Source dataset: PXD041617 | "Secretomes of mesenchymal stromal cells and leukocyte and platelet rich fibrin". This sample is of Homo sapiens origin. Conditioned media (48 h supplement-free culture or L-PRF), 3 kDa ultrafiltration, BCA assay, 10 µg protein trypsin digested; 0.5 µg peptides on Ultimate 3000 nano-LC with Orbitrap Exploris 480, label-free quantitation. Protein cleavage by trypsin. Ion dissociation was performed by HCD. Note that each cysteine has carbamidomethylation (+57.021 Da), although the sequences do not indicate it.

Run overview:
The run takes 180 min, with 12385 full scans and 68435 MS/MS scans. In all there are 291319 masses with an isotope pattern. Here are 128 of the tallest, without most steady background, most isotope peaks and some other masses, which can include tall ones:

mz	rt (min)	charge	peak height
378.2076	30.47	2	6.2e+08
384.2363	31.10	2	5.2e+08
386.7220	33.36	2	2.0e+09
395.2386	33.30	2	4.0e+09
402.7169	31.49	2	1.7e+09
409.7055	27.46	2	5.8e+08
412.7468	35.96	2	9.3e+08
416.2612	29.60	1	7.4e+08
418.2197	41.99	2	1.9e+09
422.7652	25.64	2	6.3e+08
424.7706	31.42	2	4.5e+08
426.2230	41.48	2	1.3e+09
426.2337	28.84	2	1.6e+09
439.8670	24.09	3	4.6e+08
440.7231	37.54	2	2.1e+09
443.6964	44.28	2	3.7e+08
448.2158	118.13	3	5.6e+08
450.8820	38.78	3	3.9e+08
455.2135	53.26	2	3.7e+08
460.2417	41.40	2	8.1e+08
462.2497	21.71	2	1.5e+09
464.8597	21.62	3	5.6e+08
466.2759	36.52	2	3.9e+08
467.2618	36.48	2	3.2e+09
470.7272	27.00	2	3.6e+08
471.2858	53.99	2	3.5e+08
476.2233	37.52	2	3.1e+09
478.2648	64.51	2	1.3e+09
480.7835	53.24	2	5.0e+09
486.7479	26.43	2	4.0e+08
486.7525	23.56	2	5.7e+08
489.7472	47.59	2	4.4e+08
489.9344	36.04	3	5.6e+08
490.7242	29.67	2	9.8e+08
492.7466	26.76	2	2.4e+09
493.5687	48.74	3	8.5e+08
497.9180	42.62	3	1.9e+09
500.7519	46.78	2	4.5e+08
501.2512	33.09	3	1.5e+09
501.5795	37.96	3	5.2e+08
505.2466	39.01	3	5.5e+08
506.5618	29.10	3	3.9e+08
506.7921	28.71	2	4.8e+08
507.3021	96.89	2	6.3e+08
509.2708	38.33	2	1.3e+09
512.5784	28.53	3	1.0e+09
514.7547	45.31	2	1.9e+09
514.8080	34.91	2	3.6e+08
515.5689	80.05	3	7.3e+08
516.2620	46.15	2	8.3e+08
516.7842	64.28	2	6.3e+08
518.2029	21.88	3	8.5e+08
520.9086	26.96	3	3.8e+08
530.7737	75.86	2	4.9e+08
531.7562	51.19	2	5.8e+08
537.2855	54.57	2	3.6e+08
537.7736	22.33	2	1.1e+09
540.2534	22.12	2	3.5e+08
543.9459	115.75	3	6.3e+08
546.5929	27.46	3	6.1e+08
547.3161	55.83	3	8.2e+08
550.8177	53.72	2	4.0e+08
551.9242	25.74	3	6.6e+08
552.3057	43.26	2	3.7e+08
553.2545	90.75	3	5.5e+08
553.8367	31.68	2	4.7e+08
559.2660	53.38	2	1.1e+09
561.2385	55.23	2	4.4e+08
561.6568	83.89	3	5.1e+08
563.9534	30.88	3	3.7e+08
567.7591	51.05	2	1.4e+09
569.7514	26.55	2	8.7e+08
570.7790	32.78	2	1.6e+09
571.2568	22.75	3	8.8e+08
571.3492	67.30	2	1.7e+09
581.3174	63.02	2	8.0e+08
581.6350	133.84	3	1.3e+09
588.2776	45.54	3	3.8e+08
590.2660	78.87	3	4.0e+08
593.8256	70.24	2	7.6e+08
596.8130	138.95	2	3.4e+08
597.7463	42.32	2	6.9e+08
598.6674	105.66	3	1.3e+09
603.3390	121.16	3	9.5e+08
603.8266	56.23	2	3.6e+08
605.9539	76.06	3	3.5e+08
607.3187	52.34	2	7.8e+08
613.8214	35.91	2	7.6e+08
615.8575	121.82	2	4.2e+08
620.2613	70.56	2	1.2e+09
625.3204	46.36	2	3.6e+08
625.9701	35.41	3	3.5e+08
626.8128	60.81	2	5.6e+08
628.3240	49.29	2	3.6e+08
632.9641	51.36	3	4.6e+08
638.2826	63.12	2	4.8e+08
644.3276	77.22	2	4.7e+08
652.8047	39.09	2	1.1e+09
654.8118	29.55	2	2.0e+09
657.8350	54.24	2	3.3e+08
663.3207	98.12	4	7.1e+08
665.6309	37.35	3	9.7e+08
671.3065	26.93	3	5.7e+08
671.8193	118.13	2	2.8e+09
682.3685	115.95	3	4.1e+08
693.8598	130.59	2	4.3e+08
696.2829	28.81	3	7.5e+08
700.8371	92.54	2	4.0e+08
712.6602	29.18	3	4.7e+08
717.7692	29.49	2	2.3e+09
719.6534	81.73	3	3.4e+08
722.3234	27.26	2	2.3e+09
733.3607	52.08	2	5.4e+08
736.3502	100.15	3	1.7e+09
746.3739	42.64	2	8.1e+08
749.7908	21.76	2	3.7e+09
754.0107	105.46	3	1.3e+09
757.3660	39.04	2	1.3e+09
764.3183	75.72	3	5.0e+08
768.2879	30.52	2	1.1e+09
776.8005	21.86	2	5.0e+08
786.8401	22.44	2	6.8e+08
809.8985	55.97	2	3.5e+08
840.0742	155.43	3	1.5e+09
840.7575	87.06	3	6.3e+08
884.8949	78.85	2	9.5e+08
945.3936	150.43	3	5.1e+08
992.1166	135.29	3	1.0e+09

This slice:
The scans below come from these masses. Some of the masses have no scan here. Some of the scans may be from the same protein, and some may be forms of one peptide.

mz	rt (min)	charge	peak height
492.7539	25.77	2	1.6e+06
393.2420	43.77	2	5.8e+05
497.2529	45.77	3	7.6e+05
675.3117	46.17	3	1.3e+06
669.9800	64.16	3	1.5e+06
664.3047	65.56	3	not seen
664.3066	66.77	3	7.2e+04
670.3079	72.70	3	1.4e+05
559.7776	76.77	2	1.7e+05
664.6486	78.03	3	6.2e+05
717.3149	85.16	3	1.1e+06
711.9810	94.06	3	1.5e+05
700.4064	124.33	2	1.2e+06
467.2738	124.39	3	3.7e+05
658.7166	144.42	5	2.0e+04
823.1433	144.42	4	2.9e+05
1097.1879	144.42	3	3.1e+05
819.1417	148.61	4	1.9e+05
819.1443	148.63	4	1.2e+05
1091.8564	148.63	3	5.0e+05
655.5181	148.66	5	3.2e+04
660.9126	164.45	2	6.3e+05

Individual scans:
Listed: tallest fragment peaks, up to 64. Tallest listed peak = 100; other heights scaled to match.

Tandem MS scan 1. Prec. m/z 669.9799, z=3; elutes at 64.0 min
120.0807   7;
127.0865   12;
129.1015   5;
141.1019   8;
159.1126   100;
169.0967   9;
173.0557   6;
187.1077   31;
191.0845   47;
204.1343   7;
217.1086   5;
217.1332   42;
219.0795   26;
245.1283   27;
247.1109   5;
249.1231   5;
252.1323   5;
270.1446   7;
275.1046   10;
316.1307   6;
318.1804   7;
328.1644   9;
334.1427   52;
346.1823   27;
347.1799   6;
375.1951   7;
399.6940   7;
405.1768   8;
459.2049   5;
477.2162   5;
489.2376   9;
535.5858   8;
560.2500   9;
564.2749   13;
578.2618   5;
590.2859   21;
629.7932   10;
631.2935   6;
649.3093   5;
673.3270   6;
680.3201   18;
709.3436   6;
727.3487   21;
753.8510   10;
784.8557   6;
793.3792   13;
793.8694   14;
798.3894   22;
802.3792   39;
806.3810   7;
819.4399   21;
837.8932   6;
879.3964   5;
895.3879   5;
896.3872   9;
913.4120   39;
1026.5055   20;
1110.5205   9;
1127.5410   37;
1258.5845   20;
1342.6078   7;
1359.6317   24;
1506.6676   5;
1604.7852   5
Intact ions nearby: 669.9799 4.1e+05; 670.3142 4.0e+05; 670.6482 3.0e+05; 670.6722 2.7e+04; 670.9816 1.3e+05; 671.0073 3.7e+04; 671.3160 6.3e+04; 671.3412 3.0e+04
Top hit: SVM(+15.99)APFTMTIDAHTNGNGK (confident)
Protein: Apolipoprotein B-100 (APOB, P04114)
Assignments: 159.1126 is a2, 334.1427 is b3, 191.0845 is internal M(+15.99)A-CO, 802.3792 is y15^2+, 913.4120 is y9, 1127.5410 is y11, 187.1077 is b2, 245.1283 is y5^2+, 219.0795 is internal M(+15.99)A, 1359.6317 is y13, 798.3894 is y8, 590.2859 is y6, 727.3487 is y7, 1258.5845 is y12, 1026.5055 is y10, 680.3201 is y13^2+, 793.8694 is y15-NH3^2+, 793.3792 is y15-H2O^2+, 564.2749 is y11^2+, 629.7932 is y12^2+, 753.8510 is y14^2+, 489.2376 is y5, 1110.5205 is y11-NH3, 169.0967 is b2-H2O, 896.3872 is y9-NH3, 405.1768 is b4, 375.1951 is y4, 270.1446 is b3-CH4SO, 120.0807 is immonium F, 204.1343 is y2, 1342.6078 is y13-NH3, 318.1804 is y3, 399.6940 is y8^2+, 837.8932 is y16^2+, 316.1307 is b3-H2O, 709.3436 is y7-H2O, 631.2935 is b6-H2O, 649.3093 is b6, 247.1109 is internal VM(+15.99), 249.1231 is internal FT, 129.1015 is y1-H2O, 895.3879 is y9-H2O, 578.2618 is internal PFTMT, 477.2162 is internal PFTM

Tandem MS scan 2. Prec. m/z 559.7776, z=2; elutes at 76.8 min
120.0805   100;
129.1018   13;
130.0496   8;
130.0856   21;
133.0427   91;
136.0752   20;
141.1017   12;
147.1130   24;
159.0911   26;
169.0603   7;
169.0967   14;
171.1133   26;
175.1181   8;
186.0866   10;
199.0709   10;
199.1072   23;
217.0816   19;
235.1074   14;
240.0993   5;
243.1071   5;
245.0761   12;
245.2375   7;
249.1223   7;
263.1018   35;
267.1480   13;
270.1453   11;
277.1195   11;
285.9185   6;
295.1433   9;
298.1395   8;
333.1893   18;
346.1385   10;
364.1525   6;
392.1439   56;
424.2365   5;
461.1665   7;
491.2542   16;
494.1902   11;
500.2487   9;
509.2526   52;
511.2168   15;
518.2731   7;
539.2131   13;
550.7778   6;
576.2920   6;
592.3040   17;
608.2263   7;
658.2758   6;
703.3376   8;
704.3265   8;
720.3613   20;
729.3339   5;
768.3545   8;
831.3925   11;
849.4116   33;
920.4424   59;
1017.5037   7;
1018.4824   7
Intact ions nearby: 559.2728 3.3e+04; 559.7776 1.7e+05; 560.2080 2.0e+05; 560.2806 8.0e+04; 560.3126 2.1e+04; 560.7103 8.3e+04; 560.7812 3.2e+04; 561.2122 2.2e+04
Top hit: TPAEQTGTWK (confident)
Protein: Apolipoprotein B-100 (APOB, P04114)
Assignments: 920.4424 is y8, 509.2526 is y9^2+, 849.4116 is y7, 159.0911 is immonium W, 171.1133 is a2, 147.1130 is y1, 199.1072 is b2, 130.0856 is y1-NH3, 720.3613 is y6, 333.1893 is y2, 592.3040 is y5, 491.2542 is y4, 129.1018 is y1-H2O, 270.1453 is b3, 831.3925 is y7-H2O, 500.2487 is y9-H2O^2+, 703.3376 is y6-NH3, 768.3545 is b8-H2O, 298.1395 is internal PAE, 1017.5037 is y9, 550.7778 is precursor-H2O^2+

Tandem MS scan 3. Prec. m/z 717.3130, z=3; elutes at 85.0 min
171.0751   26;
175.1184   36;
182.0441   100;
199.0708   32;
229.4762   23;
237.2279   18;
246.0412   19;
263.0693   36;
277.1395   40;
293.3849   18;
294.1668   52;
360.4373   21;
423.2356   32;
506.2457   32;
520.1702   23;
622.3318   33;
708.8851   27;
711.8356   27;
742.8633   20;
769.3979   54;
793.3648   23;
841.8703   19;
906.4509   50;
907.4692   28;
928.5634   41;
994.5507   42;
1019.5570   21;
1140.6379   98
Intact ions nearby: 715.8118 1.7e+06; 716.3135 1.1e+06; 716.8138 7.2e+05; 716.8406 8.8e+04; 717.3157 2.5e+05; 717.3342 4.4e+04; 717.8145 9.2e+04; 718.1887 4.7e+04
Top hit: DM(+15.99)STNYNSDSLHFSNVFR (probable)
Protein: Apolipoprotein B-100 (APOB, P04114)
Assignments: 769.3979 is y6, 906.4509 is y7, 175.1184 is y1, 263.0693 is b2, 622.3318 is y5, 199.0708 is b2-CH4SO, 711.8356 is y12^2+, 793.3648 is y13^2+, 1019.5570 is y8, 841.8703 is y14-NH3^2+

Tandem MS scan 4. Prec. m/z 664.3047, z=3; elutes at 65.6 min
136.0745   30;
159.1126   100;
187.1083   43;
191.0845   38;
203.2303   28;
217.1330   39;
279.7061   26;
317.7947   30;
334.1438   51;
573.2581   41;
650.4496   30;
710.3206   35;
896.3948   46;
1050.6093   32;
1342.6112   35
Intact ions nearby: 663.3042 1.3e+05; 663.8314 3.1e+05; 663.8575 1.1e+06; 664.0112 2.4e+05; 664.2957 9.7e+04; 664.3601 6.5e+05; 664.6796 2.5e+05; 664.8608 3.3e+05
Top hit: SVM(+15.99)APFTMTIDAHTN(-17.03)GNGK (unlikely); or SVM(+15.99)APFTMTIDAHTNGN(-17.03)GK (unlikely)
Localization is not certain.
Protein: Apolipoprotein B-100 (APOB, P04114), if the peptide is right
Assignments (first sequence): 159.1126 is a2, 334.1438 is b3, 896.3948 is y9, 187.1083 is b2, 573.2581 is y6, 1342.6112 is y13, 710.3206 is y7

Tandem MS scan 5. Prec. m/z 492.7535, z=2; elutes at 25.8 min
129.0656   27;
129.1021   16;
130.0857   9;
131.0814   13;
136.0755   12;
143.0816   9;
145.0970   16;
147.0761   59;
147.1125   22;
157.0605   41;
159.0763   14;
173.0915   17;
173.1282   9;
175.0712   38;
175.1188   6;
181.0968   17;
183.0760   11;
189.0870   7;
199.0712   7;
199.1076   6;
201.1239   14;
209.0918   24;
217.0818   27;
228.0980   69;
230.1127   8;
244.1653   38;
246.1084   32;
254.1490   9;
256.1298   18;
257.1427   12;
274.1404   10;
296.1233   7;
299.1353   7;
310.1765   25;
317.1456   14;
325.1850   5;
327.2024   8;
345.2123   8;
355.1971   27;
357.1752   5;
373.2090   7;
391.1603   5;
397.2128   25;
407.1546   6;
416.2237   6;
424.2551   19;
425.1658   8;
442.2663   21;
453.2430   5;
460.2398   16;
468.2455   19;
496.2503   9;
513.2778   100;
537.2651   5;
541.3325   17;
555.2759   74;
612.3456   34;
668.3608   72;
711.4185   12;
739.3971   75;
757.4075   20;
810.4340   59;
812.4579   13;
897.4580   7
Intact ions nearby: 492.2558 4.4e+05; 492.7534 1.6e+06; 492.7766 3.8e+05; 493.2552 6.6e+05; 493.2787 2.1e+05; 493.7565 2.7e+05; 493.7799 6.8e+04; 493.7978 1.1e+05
Top hit: SSAALSASYK (confident)
Protein: Apolipoprotein B-100 (APOB, P04114)
Assignments: 739.3971 is y7, 555.2759 is y5, 668.3608 is y6, 228.0980 is b3-H2O, 147.0761 is a2, 810.4340 is y8, 157.0605 is b2-H2O, 175.0712 is b2, 246.1084 is b3, 310.1765 is y2, 147.1125 is y1, 468.2455 is y4, 129.1021 is y1-H2O, 317.1456 is b4, 201.1239 is internal LS, 159.0763 is internal SA, 131.0814 is internal SA-CO, 136.0755 is immonium Y, 143.0816 is internal AA, 130.0857 is y1-NH3, 173.1282 is internal LS-CO, 230.1127 is internal SAA, 299.1353 is b4-H2O, 537.2651 is y5-H2O

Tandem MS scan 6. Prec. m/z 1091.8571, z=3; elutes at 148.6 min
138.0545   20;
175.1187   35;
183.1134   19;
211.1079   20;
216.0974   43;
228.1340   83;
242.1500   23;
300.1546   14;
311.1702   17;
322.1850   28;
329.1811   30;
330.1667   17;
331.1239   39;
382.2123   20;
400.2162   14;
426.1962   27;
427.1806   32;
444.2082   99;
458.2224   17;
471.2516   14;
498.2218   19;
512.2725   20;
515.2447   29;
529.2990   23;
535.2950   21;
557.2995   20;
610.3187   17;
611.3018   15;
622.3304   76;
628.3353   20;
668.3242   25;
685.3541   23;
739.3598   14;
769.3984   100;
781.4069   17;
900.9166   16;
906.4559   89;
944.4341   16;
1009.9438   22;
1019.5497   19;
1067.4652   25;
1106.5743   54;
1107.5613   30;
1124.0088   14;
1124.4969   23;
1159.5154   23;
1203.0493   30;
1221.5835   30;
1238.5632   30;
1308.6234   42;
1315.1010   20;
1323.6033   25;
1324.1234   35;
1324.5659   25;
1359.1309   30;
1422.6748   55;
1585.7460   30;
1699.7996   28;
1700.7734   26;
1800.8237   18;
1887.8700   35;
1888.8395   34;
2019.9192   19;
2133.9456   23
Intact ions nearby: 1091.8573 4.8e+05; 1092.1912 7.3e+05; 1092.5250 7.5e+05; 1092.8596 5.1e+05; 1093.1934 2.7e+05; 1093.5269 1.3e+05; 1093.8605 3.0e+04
Against scan 3, this peptide measures about 1123.63 Da heavier. Shared peaks include scan 3's y1, y5, y6, y7 and y8.
Top hit: LNTDIAGLASAIDMSTNYNSDSLHFSNVFR (confident)
Protein: Apolipoprotein B-100 (APOB, P04114)
Assignments: 769.3984 is y6, 444.2082 is b4, 906.4559 is y7, 228.1340 is b2, 622.3304 is y5, 1422.6748 is y12, 1106.5743 is y9, 216.0974 is internal NT, 1308.6234 is y11, 331.1239 is internal NTD, 175.1187 is y1, 1887.8700 is y16, 427.1806 is b4-NH3, 1585.7460 is y13, 1221.5835 is y10, 1203.0493 is y21^2+, 329.1811 is b3, 1238.5632 is y22^2+, 1359.1309 is y25^2+, 322.1850 is y2, 1699.7996 is y14, 426.1962 is b4-H2O, 1323.6033 is y24^2+, 668.3242 is b7-NH3, 1067.4652 is y18^2+, 1159.5154 is y20^2+, 529.2990 is a5, 685.3541 is b7, 2133.9456 is y18, 242.1500 is internal IAG, 1009.9438 is y17^2+, 535.2950 is y4, 628.3353 is b6, 211.1079 is b2-NH3, 1315.1010 is y24-NH3^2+, 557.2995 is b5, 1019.5497 is y8, 1800.8237 is y15, 330.1667 is internal TDI, 610.3187 is b6-H2O, 781.4069 is b8-NH3, 311.1702 is b3-H2O, 944.4341 is y16^2+, 900.9166 is y15^2+, 611.3018 is y10^2+, 1124.0088 is y19^2+, 300.1546 is internal DIA

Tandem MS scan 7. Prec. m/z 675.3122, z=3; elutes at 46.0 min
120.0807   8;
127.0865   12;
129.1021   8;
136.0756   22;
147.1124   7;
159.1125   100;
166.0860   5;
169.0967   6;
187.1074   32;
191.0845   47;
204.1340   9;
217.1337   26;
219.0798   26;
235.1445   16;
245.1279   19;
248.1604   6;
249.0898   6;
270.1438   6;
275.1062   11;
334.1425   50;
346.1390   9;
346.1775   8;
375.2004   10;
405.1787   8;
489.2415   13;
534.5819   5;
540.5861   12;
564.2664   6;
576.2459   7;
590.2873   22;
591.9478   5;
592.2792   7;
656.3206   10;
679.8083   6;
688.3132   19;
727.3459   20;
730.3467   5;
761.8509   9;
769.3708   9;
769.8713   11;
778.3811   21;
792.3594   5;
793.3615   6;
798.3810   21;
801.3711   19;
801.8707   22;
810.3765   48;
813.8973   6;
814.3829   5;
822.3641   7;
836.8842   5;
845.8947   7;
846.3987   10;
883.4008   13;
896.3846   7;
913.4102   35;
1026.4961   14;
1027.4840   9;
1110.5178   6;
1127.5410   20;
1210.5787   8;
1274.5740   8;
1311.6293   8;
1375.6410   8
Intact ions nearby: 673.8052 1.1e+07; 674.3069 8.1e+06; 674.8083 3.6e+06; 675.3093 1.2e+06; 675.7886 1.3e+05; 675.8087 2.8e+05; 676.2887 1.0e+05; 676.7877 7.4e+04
Compared with scan 1, this peptide measures about 16.00 Da heavier. The peaks in common include scan 1's y4, y5, y6, y7, y8, y9, y10 and y11. Moved by the same mass, divided by the ion's charge: scan 1's y12 to 1274.5740, y13^2+ to 688.3132, y14^2+ to 761.8509, y15^2+ to 810.3765, y16^2+ to 845.8947.
Top hit: SVM(+15.99)APFTM(+15.99)TIDAHTNGNGK (confident)
Protein: Apolipoprotein B-100 (APOB, P04114)
Assignments: 159.1125 is a2, 334.1425 is b3, 810.3765 is y15^2+, 191.0845 is internal M(+15.99)A-CO, 913.4102 is y9, 187.1074 is b2, 217.1337 is internal PF-CO, 219.0798 is internal M(+15.99)A, 590.2873 is y6, 801.8707 is y15-NH3^2+, 798.3810 is y8, 778.3811 is y15-CH4SO^2+, 1127.5410 is y11, 727.3459 is y7, 688.3132 is y13^2+, 801.3711 is y15-H2O^2+, 245.1279 is internal PF, 1026.4961 is y10, 489.2415 is y5, 846.3987 is y16^2+ isotope, 375.2004 is y4, 656.3206 is y13-CH4SO^2+, 204.1340 is y2, 761.8509 is y14^2+, 120.0807 is immonium F, 346.1775 is internal PFT, 1210.5787 is y12-CH4SO, 1274.5740 is y12, 405.1787 is b4, 1311.6293 is y13-CH4SO, 129.1021 is y1-H2O, 147.1124 is y1, 896.3846 is y9-NH3, 845.8947 is y16^2+, 679.8083 is y13-NH3^2+, 270.1438 is b3-CH4SO, 1110.5178 is y11-NH3, 813.8973 is y16-CH4SO^2+, 169.0967 is b2-H2O, 249.0898 is internal TM(+15.99), 564.2664 is y16^3+, 836.8842 is y16-H2O^2+

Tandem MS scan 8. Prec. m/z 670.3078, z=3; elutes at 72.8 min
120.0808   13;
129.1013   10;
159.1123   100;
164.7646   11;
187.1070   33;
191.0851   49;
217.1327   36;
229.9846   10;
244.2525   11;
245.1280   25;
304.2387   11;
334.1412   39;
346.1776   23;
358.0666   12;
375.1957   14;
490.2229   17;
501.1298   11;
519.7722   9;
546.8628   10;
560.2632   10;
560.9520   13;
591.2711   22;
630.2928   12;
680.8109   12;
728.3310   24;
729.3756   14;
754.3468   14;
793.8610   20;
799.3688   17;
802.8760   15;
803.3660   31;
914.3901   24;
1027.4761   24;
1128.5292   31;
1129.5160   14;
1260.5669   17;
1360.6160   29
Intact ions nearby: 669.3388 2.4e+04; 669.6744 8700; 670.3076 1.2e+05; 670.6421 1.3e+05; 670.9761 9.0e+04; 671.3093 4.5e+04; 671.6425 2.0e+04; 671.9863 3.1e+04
Relative to scan 1, this peptide measures about 0.98 Da heavier. Shared peaks include scan 1's b2, b3 and y4. Moved by the same mass: that scan's y5 to 490.2229, y6 to 591.2711, y7 to 728.3310, y8 to 799.3688, y9 to 914.3901.
Top hit: SVM(+15.99)APFTMTIDAHTN(+0.98)GNGK (probable)
Protein: Apolipoprotein B-100 (APOB, P04114)
Assignments: 159.1123 is a2, 334.1412 is b3, 217.1327 is internal PF-CO, 187.1070 is b2, 1128.5292 is y11, 1360.6160 is y13, 245.1280 is internal PF, 1027.4761 is y10, 728.3310 is y7, 914.3901 is y9, 346.1776 is internal PFT, 591.2711 is y6, 793.8610 is y15-H2O^2+, 490.2229 is y5, 799.3688 is y8, 802.8760 is y15^2+, 754.3468 is y14^2+, 375.1957 is y4, 120.0808 is immonium F, 630.2928 is y12^2+, 680.8109 is y13^2+, 129.1013 is y1-H2O

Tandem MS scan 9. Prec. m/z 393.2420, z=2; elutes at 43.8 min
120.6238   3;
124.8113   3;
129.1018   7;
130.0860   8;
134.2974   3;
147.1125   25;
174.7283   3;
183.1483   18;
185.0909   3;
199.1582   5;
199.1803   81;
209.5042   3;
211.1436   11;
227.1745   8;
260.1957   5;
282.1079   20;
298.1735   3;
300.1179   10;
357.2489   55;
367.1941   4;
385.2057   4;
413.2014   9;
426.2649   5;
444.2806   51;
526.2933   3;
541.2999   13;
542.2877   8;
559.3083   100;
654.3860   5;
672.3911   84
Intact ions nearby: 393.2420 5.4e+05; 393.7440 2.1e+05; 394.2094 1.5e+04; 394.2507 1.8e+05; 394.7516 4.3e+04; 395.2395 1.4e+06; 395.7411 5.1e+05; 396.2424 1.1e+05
Top hit: LLDSPIK (confident)
Protein: Apolipoprotein B-100 (APOB, P04114) (or a close relative)
Assignments: 559.3083 is y5, 672.3911 is y6, 199.1803 is a2, 357.2489 is y3, 444.2806 is y4, 147.1125 is y1, 282.1079 is internal DSP-H2O, 183.1483 is internal PI-CO, 541.2999 is y5-H2O, 211.1436 is internal PI, 300.1179 is internal DSP, 413.2014 is internal LDSP, 130.0860 is y1-NH3, 227.1745 is b2, 129.1018 is y1-H2O, 260.1957 is y2, 654.3860 is y6-H2O, 185.0909 is internal SP, 298.1735 is internal SPI

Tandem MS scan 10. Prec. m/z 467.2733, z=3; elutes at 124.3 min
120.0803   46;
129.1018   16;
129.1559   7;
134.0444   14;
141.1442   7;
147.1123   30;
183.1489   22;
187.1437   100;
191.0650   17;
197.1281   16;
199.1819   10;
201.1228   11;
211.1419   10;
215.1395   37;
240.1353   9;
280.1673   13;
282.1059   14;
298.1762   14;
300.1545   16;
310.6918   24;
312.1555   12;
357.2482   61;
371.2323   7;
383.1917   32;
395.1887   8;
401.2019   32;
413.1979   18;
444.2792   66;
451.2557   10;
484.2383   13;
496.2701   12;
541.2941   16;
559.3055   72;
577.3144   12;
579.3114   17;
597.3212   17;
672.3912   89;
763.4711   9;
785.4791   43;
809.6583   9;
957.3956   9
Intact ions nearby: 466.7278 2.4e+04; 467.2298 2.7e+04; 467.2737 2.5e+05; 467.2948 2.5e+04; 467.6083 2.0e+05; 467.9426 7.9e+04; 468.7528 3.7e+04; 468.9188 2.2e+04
Relative to scan 9, the neutral mass is about 614.33 Da heavier. Recurring here: that scan's y1, y3, y4, y5 and y6.
Top hit: TLADLTLLDSPIK (confident)
Protein: Apolipoprotein B-100 (APOB, P04114)
Assignments: 187.1437 is a2, 672.3912 is y6, 559.3055 is y5, 444.2792 is y4, 357.2482 is y3, 785.4791 is y7, 215.1395 is b2, 401.2019 is b4, 383.1917 is b4-H2O, 147.1123 is y1, 183.1489 is internal PI-CO, 597.3212 is b6-H2O, 541.2941 is y5-H2O, 197.1281 is b2-H2O, 129.1018 is y1-H2O, 300.1545 is internal LAD, 298.1762 is internal SPI, 280.1673 is internal SPI-H2O, 496.2701 is b5-H2O, 211.1419 is internal PI

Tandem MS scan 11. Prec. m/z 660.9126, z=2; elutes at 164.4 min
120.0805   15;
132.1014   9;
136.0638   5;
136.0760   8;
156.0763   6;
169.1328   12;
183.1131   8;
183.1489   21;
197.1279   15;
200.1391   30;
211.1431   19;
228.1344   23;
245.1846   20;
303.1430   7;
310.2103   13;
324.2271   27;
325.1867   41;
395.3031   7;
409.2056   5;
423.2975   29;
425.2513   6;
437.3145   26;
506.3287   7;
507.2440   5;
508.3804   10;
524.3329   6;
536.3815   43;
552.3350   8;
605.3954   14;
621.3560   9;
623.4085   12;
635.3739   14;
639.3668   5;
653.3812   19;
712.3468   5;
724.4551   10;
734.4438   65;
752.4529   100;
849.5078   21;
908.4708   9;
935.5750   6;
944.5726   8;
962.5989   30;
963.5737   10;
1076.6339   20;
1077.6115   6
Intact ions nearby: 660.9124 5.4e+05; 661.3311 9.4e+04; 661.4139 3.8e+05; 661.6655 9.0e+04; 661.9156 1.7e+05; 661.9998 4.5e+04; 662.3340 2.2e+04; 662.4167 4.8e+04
Top hit: VPLLLSEPINII (probable); or PVLLLSEPINII (unlikely)
The peaks leave doubt about the order of one residue pair.
Protein: Apolipoprotein B-100 (APOB, P04114)
Assignments (first sequence): 752.4529 is b7, 734.4438 is b7-H2O, 536.3815 is b5, 325.1867 is internal PIN, 962.5989 is b9, 200.1391 is internal IN-CO, 423.2975 is b4, 324.2271 is internal PLL, 437.3145 is internal PLLL, 228.1344 is internal IN, 183.1489 is internal PL-CO, 849.5078 is b8, 245.1846 is y2, 1076.6339 is b10, 653.3812 is internal PLLLSE, 211.1431 is internal PL, 197.1279 is b2, 605.3954 is b6-H2O, 310.2103 is b3, 623.4085 is b6, 169.1328 is a2, 508.3804 is a5, 724.4551 is a7, 132.1014 is y1, 552.3350 is y5-NH3, 944.5726 is b9-H2O, 395.3031 is a4

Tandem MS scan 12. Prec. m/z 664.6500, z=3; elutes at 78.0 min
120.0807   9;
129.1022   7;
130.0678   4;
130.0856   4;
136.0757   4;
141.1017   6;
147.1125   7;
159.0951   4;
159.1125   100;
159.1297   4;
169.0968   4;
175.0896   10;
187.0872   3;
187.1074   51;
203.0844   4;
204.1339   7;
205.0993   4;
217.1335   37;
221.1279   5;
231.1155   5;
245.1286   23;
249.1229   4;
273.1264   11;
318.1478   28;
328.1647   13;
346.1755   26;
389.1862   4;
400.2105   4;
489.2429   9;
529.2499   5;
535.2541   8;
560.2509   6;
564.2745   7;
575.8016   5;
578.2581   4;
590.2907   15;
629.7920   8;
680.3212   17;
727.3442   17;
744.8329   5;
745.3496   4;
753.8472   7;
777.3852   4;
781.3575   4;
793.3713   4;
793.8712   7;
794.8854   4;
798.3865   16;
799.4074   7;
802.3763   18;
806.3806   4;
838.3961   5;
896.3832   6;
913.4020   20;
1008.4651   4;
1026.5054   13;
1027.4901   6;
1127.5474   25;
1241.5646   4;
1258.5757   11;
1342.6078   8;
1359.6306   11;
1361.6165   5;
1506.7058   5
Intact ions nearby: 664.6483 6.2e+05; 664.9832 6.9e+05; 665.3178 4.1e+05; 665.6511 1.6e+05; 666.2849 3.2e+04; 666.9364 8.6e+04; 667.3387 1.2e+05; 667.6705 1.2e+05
Relative to scan 1, this peptide measures about 15.99 Da lighter. Shared peaks include scan 1's y11, y11^2+, y12, y12^2+, y13, y13^2+, y14^2+ and y15^2+. Moved by the same mass: that scan's b3 to 318.1478, b4 to 389.1862.
Top hit: SVMAPFTMTIDAHTNGNGK (confident)
Protein: Apolipoprotein B-100 (APOB, P04114)
Assignments: 159.1125 is a2, 187.1074 is b2, 318.1478 is b3, 346.1755 is internal PFT, 1127.5474 is y11, 245.1286 is y5^2+, 913.4020 is y9, 802.3763 is y15^2+, 727.3442 is y7, 680.3212 is y13^2+, 798.3865 is y8, 590.2907 is y6, 1026.5054 is y10, 328.1647 is internal PFT-H2O, 1258.5757 is y12, 1359.6306 is y13, 175.0896 is internal MA-CO, 120.0807 is immonium F, 489.2429 is y5, 629.7920 is y12^2+, 1342.6078 is y13-NH3, 204.1339 is y2, 147.1125 is y1, 129.1022 is y1-H2O, 564.2745 is y11^2+, 753.8472 is y14^2+, 793.8712 is y15-NH3^2+, 896.3832 is y9-NH3, 1506.7058 is y14, 231.1155 is internal VM, 221.1279 is internal FT-CO, 745.3496 is y14-NH3^2+, 130.0856 is y1-NH3, 781.3575 is y8-NH3, 793.3713 is y15-H2O^2+, 203.0844 is internal MA, 249.1229 is internal FT, 389.1862 is b4, 169.0968 is b2-H2O, 1241.5646 is y12-NH3

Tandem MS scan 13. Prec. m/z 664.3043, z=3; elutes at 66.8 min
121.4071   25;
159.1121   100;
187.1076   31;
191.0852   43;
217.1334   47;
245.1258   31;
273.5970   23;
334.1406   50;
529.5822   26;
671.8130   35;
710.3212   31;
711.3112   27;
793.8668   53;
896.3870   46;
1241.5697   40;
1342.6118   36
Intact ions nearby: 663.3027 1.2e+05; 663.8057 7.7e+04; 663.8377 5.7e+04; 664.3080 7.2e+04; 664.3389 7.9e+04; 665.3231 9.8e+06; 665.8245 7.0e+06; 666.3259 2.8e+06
Top hit: SVM(+15.99)APFTMTIDAHTN(-17.03)GNGK (unlikely); or SVM(+15.99)APFTMTIDAHTNGN(-17.03)GK (unlikely)
Localization is not certain.
Protein: Apolipoprotein B-100 (APOB, P04114), if the peptide is right
Assignments (first sequence): 159.1121 is a2, 793.8668 is y15^2+, 334.1406 is b3, 896.3870 is y9, 1241.5697 is y12, 1342.6118 is y13, 671.8130 is y13^2+, 187.1076 is b2, 710.3212 is y7

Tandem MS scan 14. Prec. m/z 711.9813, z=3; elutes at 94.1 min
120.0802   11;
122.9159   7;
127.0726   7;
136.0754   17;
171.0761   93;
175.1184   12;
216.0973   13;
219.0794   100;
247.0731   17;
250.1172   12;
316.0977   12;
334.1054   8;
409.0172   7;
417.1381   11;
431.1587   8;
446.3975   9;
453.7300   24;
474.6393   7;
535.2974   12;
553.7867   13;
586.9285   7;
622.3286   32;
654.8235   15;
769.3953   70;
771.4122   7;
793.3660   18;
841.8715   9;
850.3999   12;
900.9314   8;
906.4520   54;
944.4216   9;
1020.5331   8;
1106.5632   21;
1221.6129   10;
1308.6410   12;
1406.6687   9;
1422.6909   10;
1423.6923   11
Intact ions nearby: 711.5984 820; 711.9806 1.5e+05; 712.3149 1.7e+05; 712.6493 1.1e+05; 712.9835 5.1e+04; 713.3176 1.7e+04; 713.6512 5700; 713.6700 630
Against scan 3, this peptide measures about 16.00 Da lighter. Shared peaks include scan 3's y1, y5, y6, y7 and y13^2+. Shifted by that mass: scan 3's b2 to 247.0731.
Top hit: DMSTNYNSDSLHFSNVFR (confident)
Protein: Apolipoprotein B-100 (APOB, P04114)
Assignments: 219.0794 is a2, 769.3953 is y6, 906.4520 is y7, 622.3286 is y5, 453.7300 is y7^2+, 1106.5632 is y9, 793.3660 is y13^2+, 247.0731 is b2, 136.0754 is immonium Y, 654.8235 is y11^2+, 553.7867 is y9^2+, 216.0973 is internal TN, 850.3999 is y14^2+, 316.0977 is b3-H2O, 535.2974 is y4, 1308.6410 is y11, 175.1184 is y1, 417.1381 is b4-H2O, 1423.6923 is y12 isotope, 120.0802 is immonium F, 1422.6909 is y12, 1221.6129 is y10, 841.8715 is y14-NH3^2+, 944.4216 is y16^2+, 334.1054 is b3, 900.9314 is y15^2+

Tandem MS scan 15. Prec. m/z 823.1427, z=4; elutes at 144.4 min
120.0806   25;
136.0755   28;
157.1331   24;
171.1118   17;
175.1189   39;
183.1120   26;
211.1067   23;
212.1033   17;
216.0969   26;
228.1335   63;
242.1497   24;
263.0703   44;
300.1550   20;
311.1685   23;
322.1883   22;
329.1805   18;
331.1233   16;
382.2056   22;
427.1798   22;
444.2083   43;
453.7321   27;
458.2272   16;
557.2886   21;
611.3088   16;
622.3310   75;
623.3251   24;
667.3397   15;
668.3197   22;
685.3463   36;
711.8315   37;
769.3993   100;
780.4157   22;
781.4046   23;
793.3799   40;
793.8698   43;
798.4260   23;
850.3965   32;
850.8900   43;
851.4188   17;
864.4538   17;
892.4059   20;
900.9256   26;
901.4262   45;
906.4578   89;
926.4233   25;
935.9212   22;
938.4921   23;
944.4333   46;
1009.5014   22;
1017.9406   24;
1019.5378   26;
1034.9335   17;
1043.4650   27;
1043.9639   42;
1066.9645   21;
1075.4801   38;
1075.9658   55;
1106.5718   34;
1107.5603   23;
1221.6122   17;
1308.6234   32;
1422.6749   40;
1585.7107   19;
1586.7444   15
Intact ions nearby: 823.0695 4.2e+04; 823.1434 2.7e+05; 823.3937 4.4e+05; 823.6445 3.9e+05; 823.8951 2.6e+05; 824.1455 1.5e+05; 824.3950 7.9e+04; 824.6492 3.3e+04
Compared with scan 6, the neutral mass is about 15.99 Da heavier. The peaks in common include that scan's y7, y8, y9, y10^2+, y11, y12, y15^2+ and y16^2+. Shifted by that mass, divided by the ion's charge: that scan's y17^2+ to 1017.9406, y18^2+ to 1075.4801.
Top hit: LNTDIAGLASAIDM(+15.99)STNYNSDSLHFSNVFR (confident)
Protein: Apolipoprotein B-100 (APOB, P04114)
Assignments: 769.3993 is y6, 906.4578 is y7, 622.3310 is y5, 228.1335 is b2, 944.4333 is y16^2+, 901.4262 is y15^2+ isotope, 263.0703 is internal DM(+15.99), 444.2083 is b4, 1043.9639 is y18-CH4SO^2+ isotope, 1422.6749 is y12, 793.3799 is y13^2+, 175.1189 is y1, 1075.4801 is y18^2+, 711.8315 is y12^2+, 685.3463 is b7, 1106.5718 is y9, 1308.6234 is y11, 850.3965 is y14^2+, 136.0755 is immonium Y, 1043.4650 is y18-CH4SO^2+, 453.7321 is y7^2+, 216.0969 is internal NT, 900.9256 is y15^2+, 1019.5378 is y8, 120.0806 is immonium F, 242.1497 is internal IAG, 1017.9406 is y17^2+, 938.4921 is b10-H2O, 211.1067 is b2-NH3, 781.4046 is b8-NH3, 798.4260 is b8, 311.1685 is b3-H2O, 322.1883 is y2, 935.9212 is y16-NH3^2+, 780.4157 is b8-H2O, 668.3197 is b7-NH3, 427.1798 is b4-NH3, 557.2886 is b5, 1066.9645 is y18-NH3^2+, 300.1550 is internal DIA, 892.4059 is y15-NH3^2+, 1585.7107 is y13, 329.1805 is b3, 171.1118 is internal GL, 1221.6122 is y10, 611.3088 is y10^2+, 331.1233 is internal NTD, 667.3397 is b7-H2O

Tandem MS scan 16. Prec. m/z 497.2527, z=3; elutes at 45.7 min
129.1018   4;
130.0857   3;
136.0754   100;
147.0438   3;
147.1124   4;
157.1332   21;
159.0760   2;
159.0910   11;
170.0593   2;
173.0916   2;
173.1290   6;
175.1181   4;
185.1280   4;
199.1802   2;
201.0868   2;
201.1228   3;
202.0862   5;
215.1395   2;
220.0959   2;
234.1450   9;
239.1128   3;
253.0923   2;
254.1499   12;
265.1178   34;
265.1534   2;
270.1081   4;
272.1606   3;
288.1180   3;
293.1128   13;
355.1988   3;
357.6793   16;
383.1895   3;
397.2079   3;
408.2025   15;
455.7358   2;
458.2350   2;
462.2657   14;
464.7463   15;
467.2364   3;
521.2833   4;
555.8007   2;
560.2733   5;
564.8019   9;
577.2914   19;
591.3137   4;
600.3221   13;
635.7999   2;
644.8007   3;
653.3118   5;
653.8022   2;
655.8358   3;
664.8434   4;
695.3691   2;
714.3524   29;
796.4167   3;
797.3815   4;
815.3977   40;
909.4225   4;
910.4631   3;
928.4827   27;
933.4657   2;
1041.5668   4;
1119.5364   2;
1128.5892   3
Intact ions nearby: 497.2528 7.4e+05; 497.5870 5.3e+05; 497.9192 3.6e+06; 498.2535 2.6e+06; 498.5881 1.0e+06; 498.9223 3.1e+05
Top hit: ALWGEHTGQLYSK (confident)
Protein: Apolipoprotein B-100 (APOB, P04114)
Assignments: 136.0754 is immonium Y, 157.1332 is a2, 159.0910 is immonium W, 234.1450 is y2, 560.2733 is y10^2+, 653.3118 is y11^2+, 129.1018 is y1-H2O, 185.1280 is b2, 147.1124 is y1, 644.8007 is y11-NH3^2+, 397.2079 is y3, 467.2364 is y8^2+, 796.4167 is y7, 130.0857 is y1-NH3, 695.3691 is y6, 458.2350 is y8-H2O^2+, 1119.5364 is y10

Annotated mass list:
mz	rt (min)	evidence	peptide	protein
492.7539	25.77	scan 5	SSAALSASYK	APOB
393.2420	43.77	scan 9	LLDSPIK	APOB (or a close relative)
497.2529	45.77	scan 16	ALWGEHTGQLYSK	APOB
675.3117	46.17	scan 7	SVM(+15.99)APFTM(+15.99)TIDAHTNGNGK	APOB
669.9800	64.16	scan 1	SVM(+15.99)APFTMTIDAHTNGNGK	APOB
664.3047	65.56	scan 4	SVM(+15.99)APFTMTIDAHTN(-17.03)GNGK (only a guess)	APOB, if the peptide is right
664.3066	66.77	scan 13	SVM(+15.99)APFTMTIDAHTN(-17.03)GNGK (only a guess)	APOB, if the peptide is right
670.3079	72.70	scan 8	SVM(+15.99)APFTMTIDAHTN(+0.98)GNGK	APOB
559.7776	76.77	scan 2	TPAEQTGTWK	APOB
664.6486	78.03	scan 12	SVMAPFTMTIDAHTNGNGK	APOB
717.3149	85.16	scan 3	DM(+15.99)STNYNSDSLHFSNVFR	APOB
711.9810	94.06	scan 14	DMSTNYNSDSLHFSNVFR	APOB
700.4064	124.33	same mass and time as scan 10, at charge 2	TLADLTLLDSPIK	APOB
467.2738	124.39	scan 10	TLADLTLLDSPIK	APOB
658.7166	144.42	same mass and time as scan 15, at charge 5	LNTDIAGLASAIDM(+15.99)STNYNSDSLHFSNVFR	APOB
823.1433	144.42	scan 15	LNTDIAGLASAIDM(+15.99)STNYNSDSLHFSNVFR	APOB
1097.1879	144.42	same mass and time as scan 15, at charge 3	LNTDIAGLASAIDM(+15.99)STNYNSDSLHFSNVFR	APOB
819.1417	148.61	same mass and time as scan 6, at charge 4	LNTDIAGLASAIDMSTNYNSDSLHFSNVFR	APOB
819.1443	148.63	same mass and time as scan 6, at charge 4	LNTDIAGLASAIDMSTNYNSDSLHFSNVFR	APOB
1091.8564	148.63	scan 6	LNTDIAGLASAIDMSTNYNSDSLHFSNVFR	APOB
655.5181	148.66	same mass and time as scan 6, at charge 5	LNTDIAGLASAIDMSTNYNSDSLHFSNVFR	APOB
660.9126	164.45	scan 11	VPLLLSEPINII	APOB

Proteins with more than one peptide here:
- Scans 1, 2, 3, 5, 6, 7, 8, 9, 10, 11, 12, 14, 15 and 16: 9 peptides of Apolipoprotein B-100 (APOB, P04114). These scans cover residues 1843-1852, 1868-1916, 1918-1930, 1973-1982 and 2013-2037 of its 4563 residues. 1 of the peptides could also come from a close relative. Scans 4 and 13 may belong here too.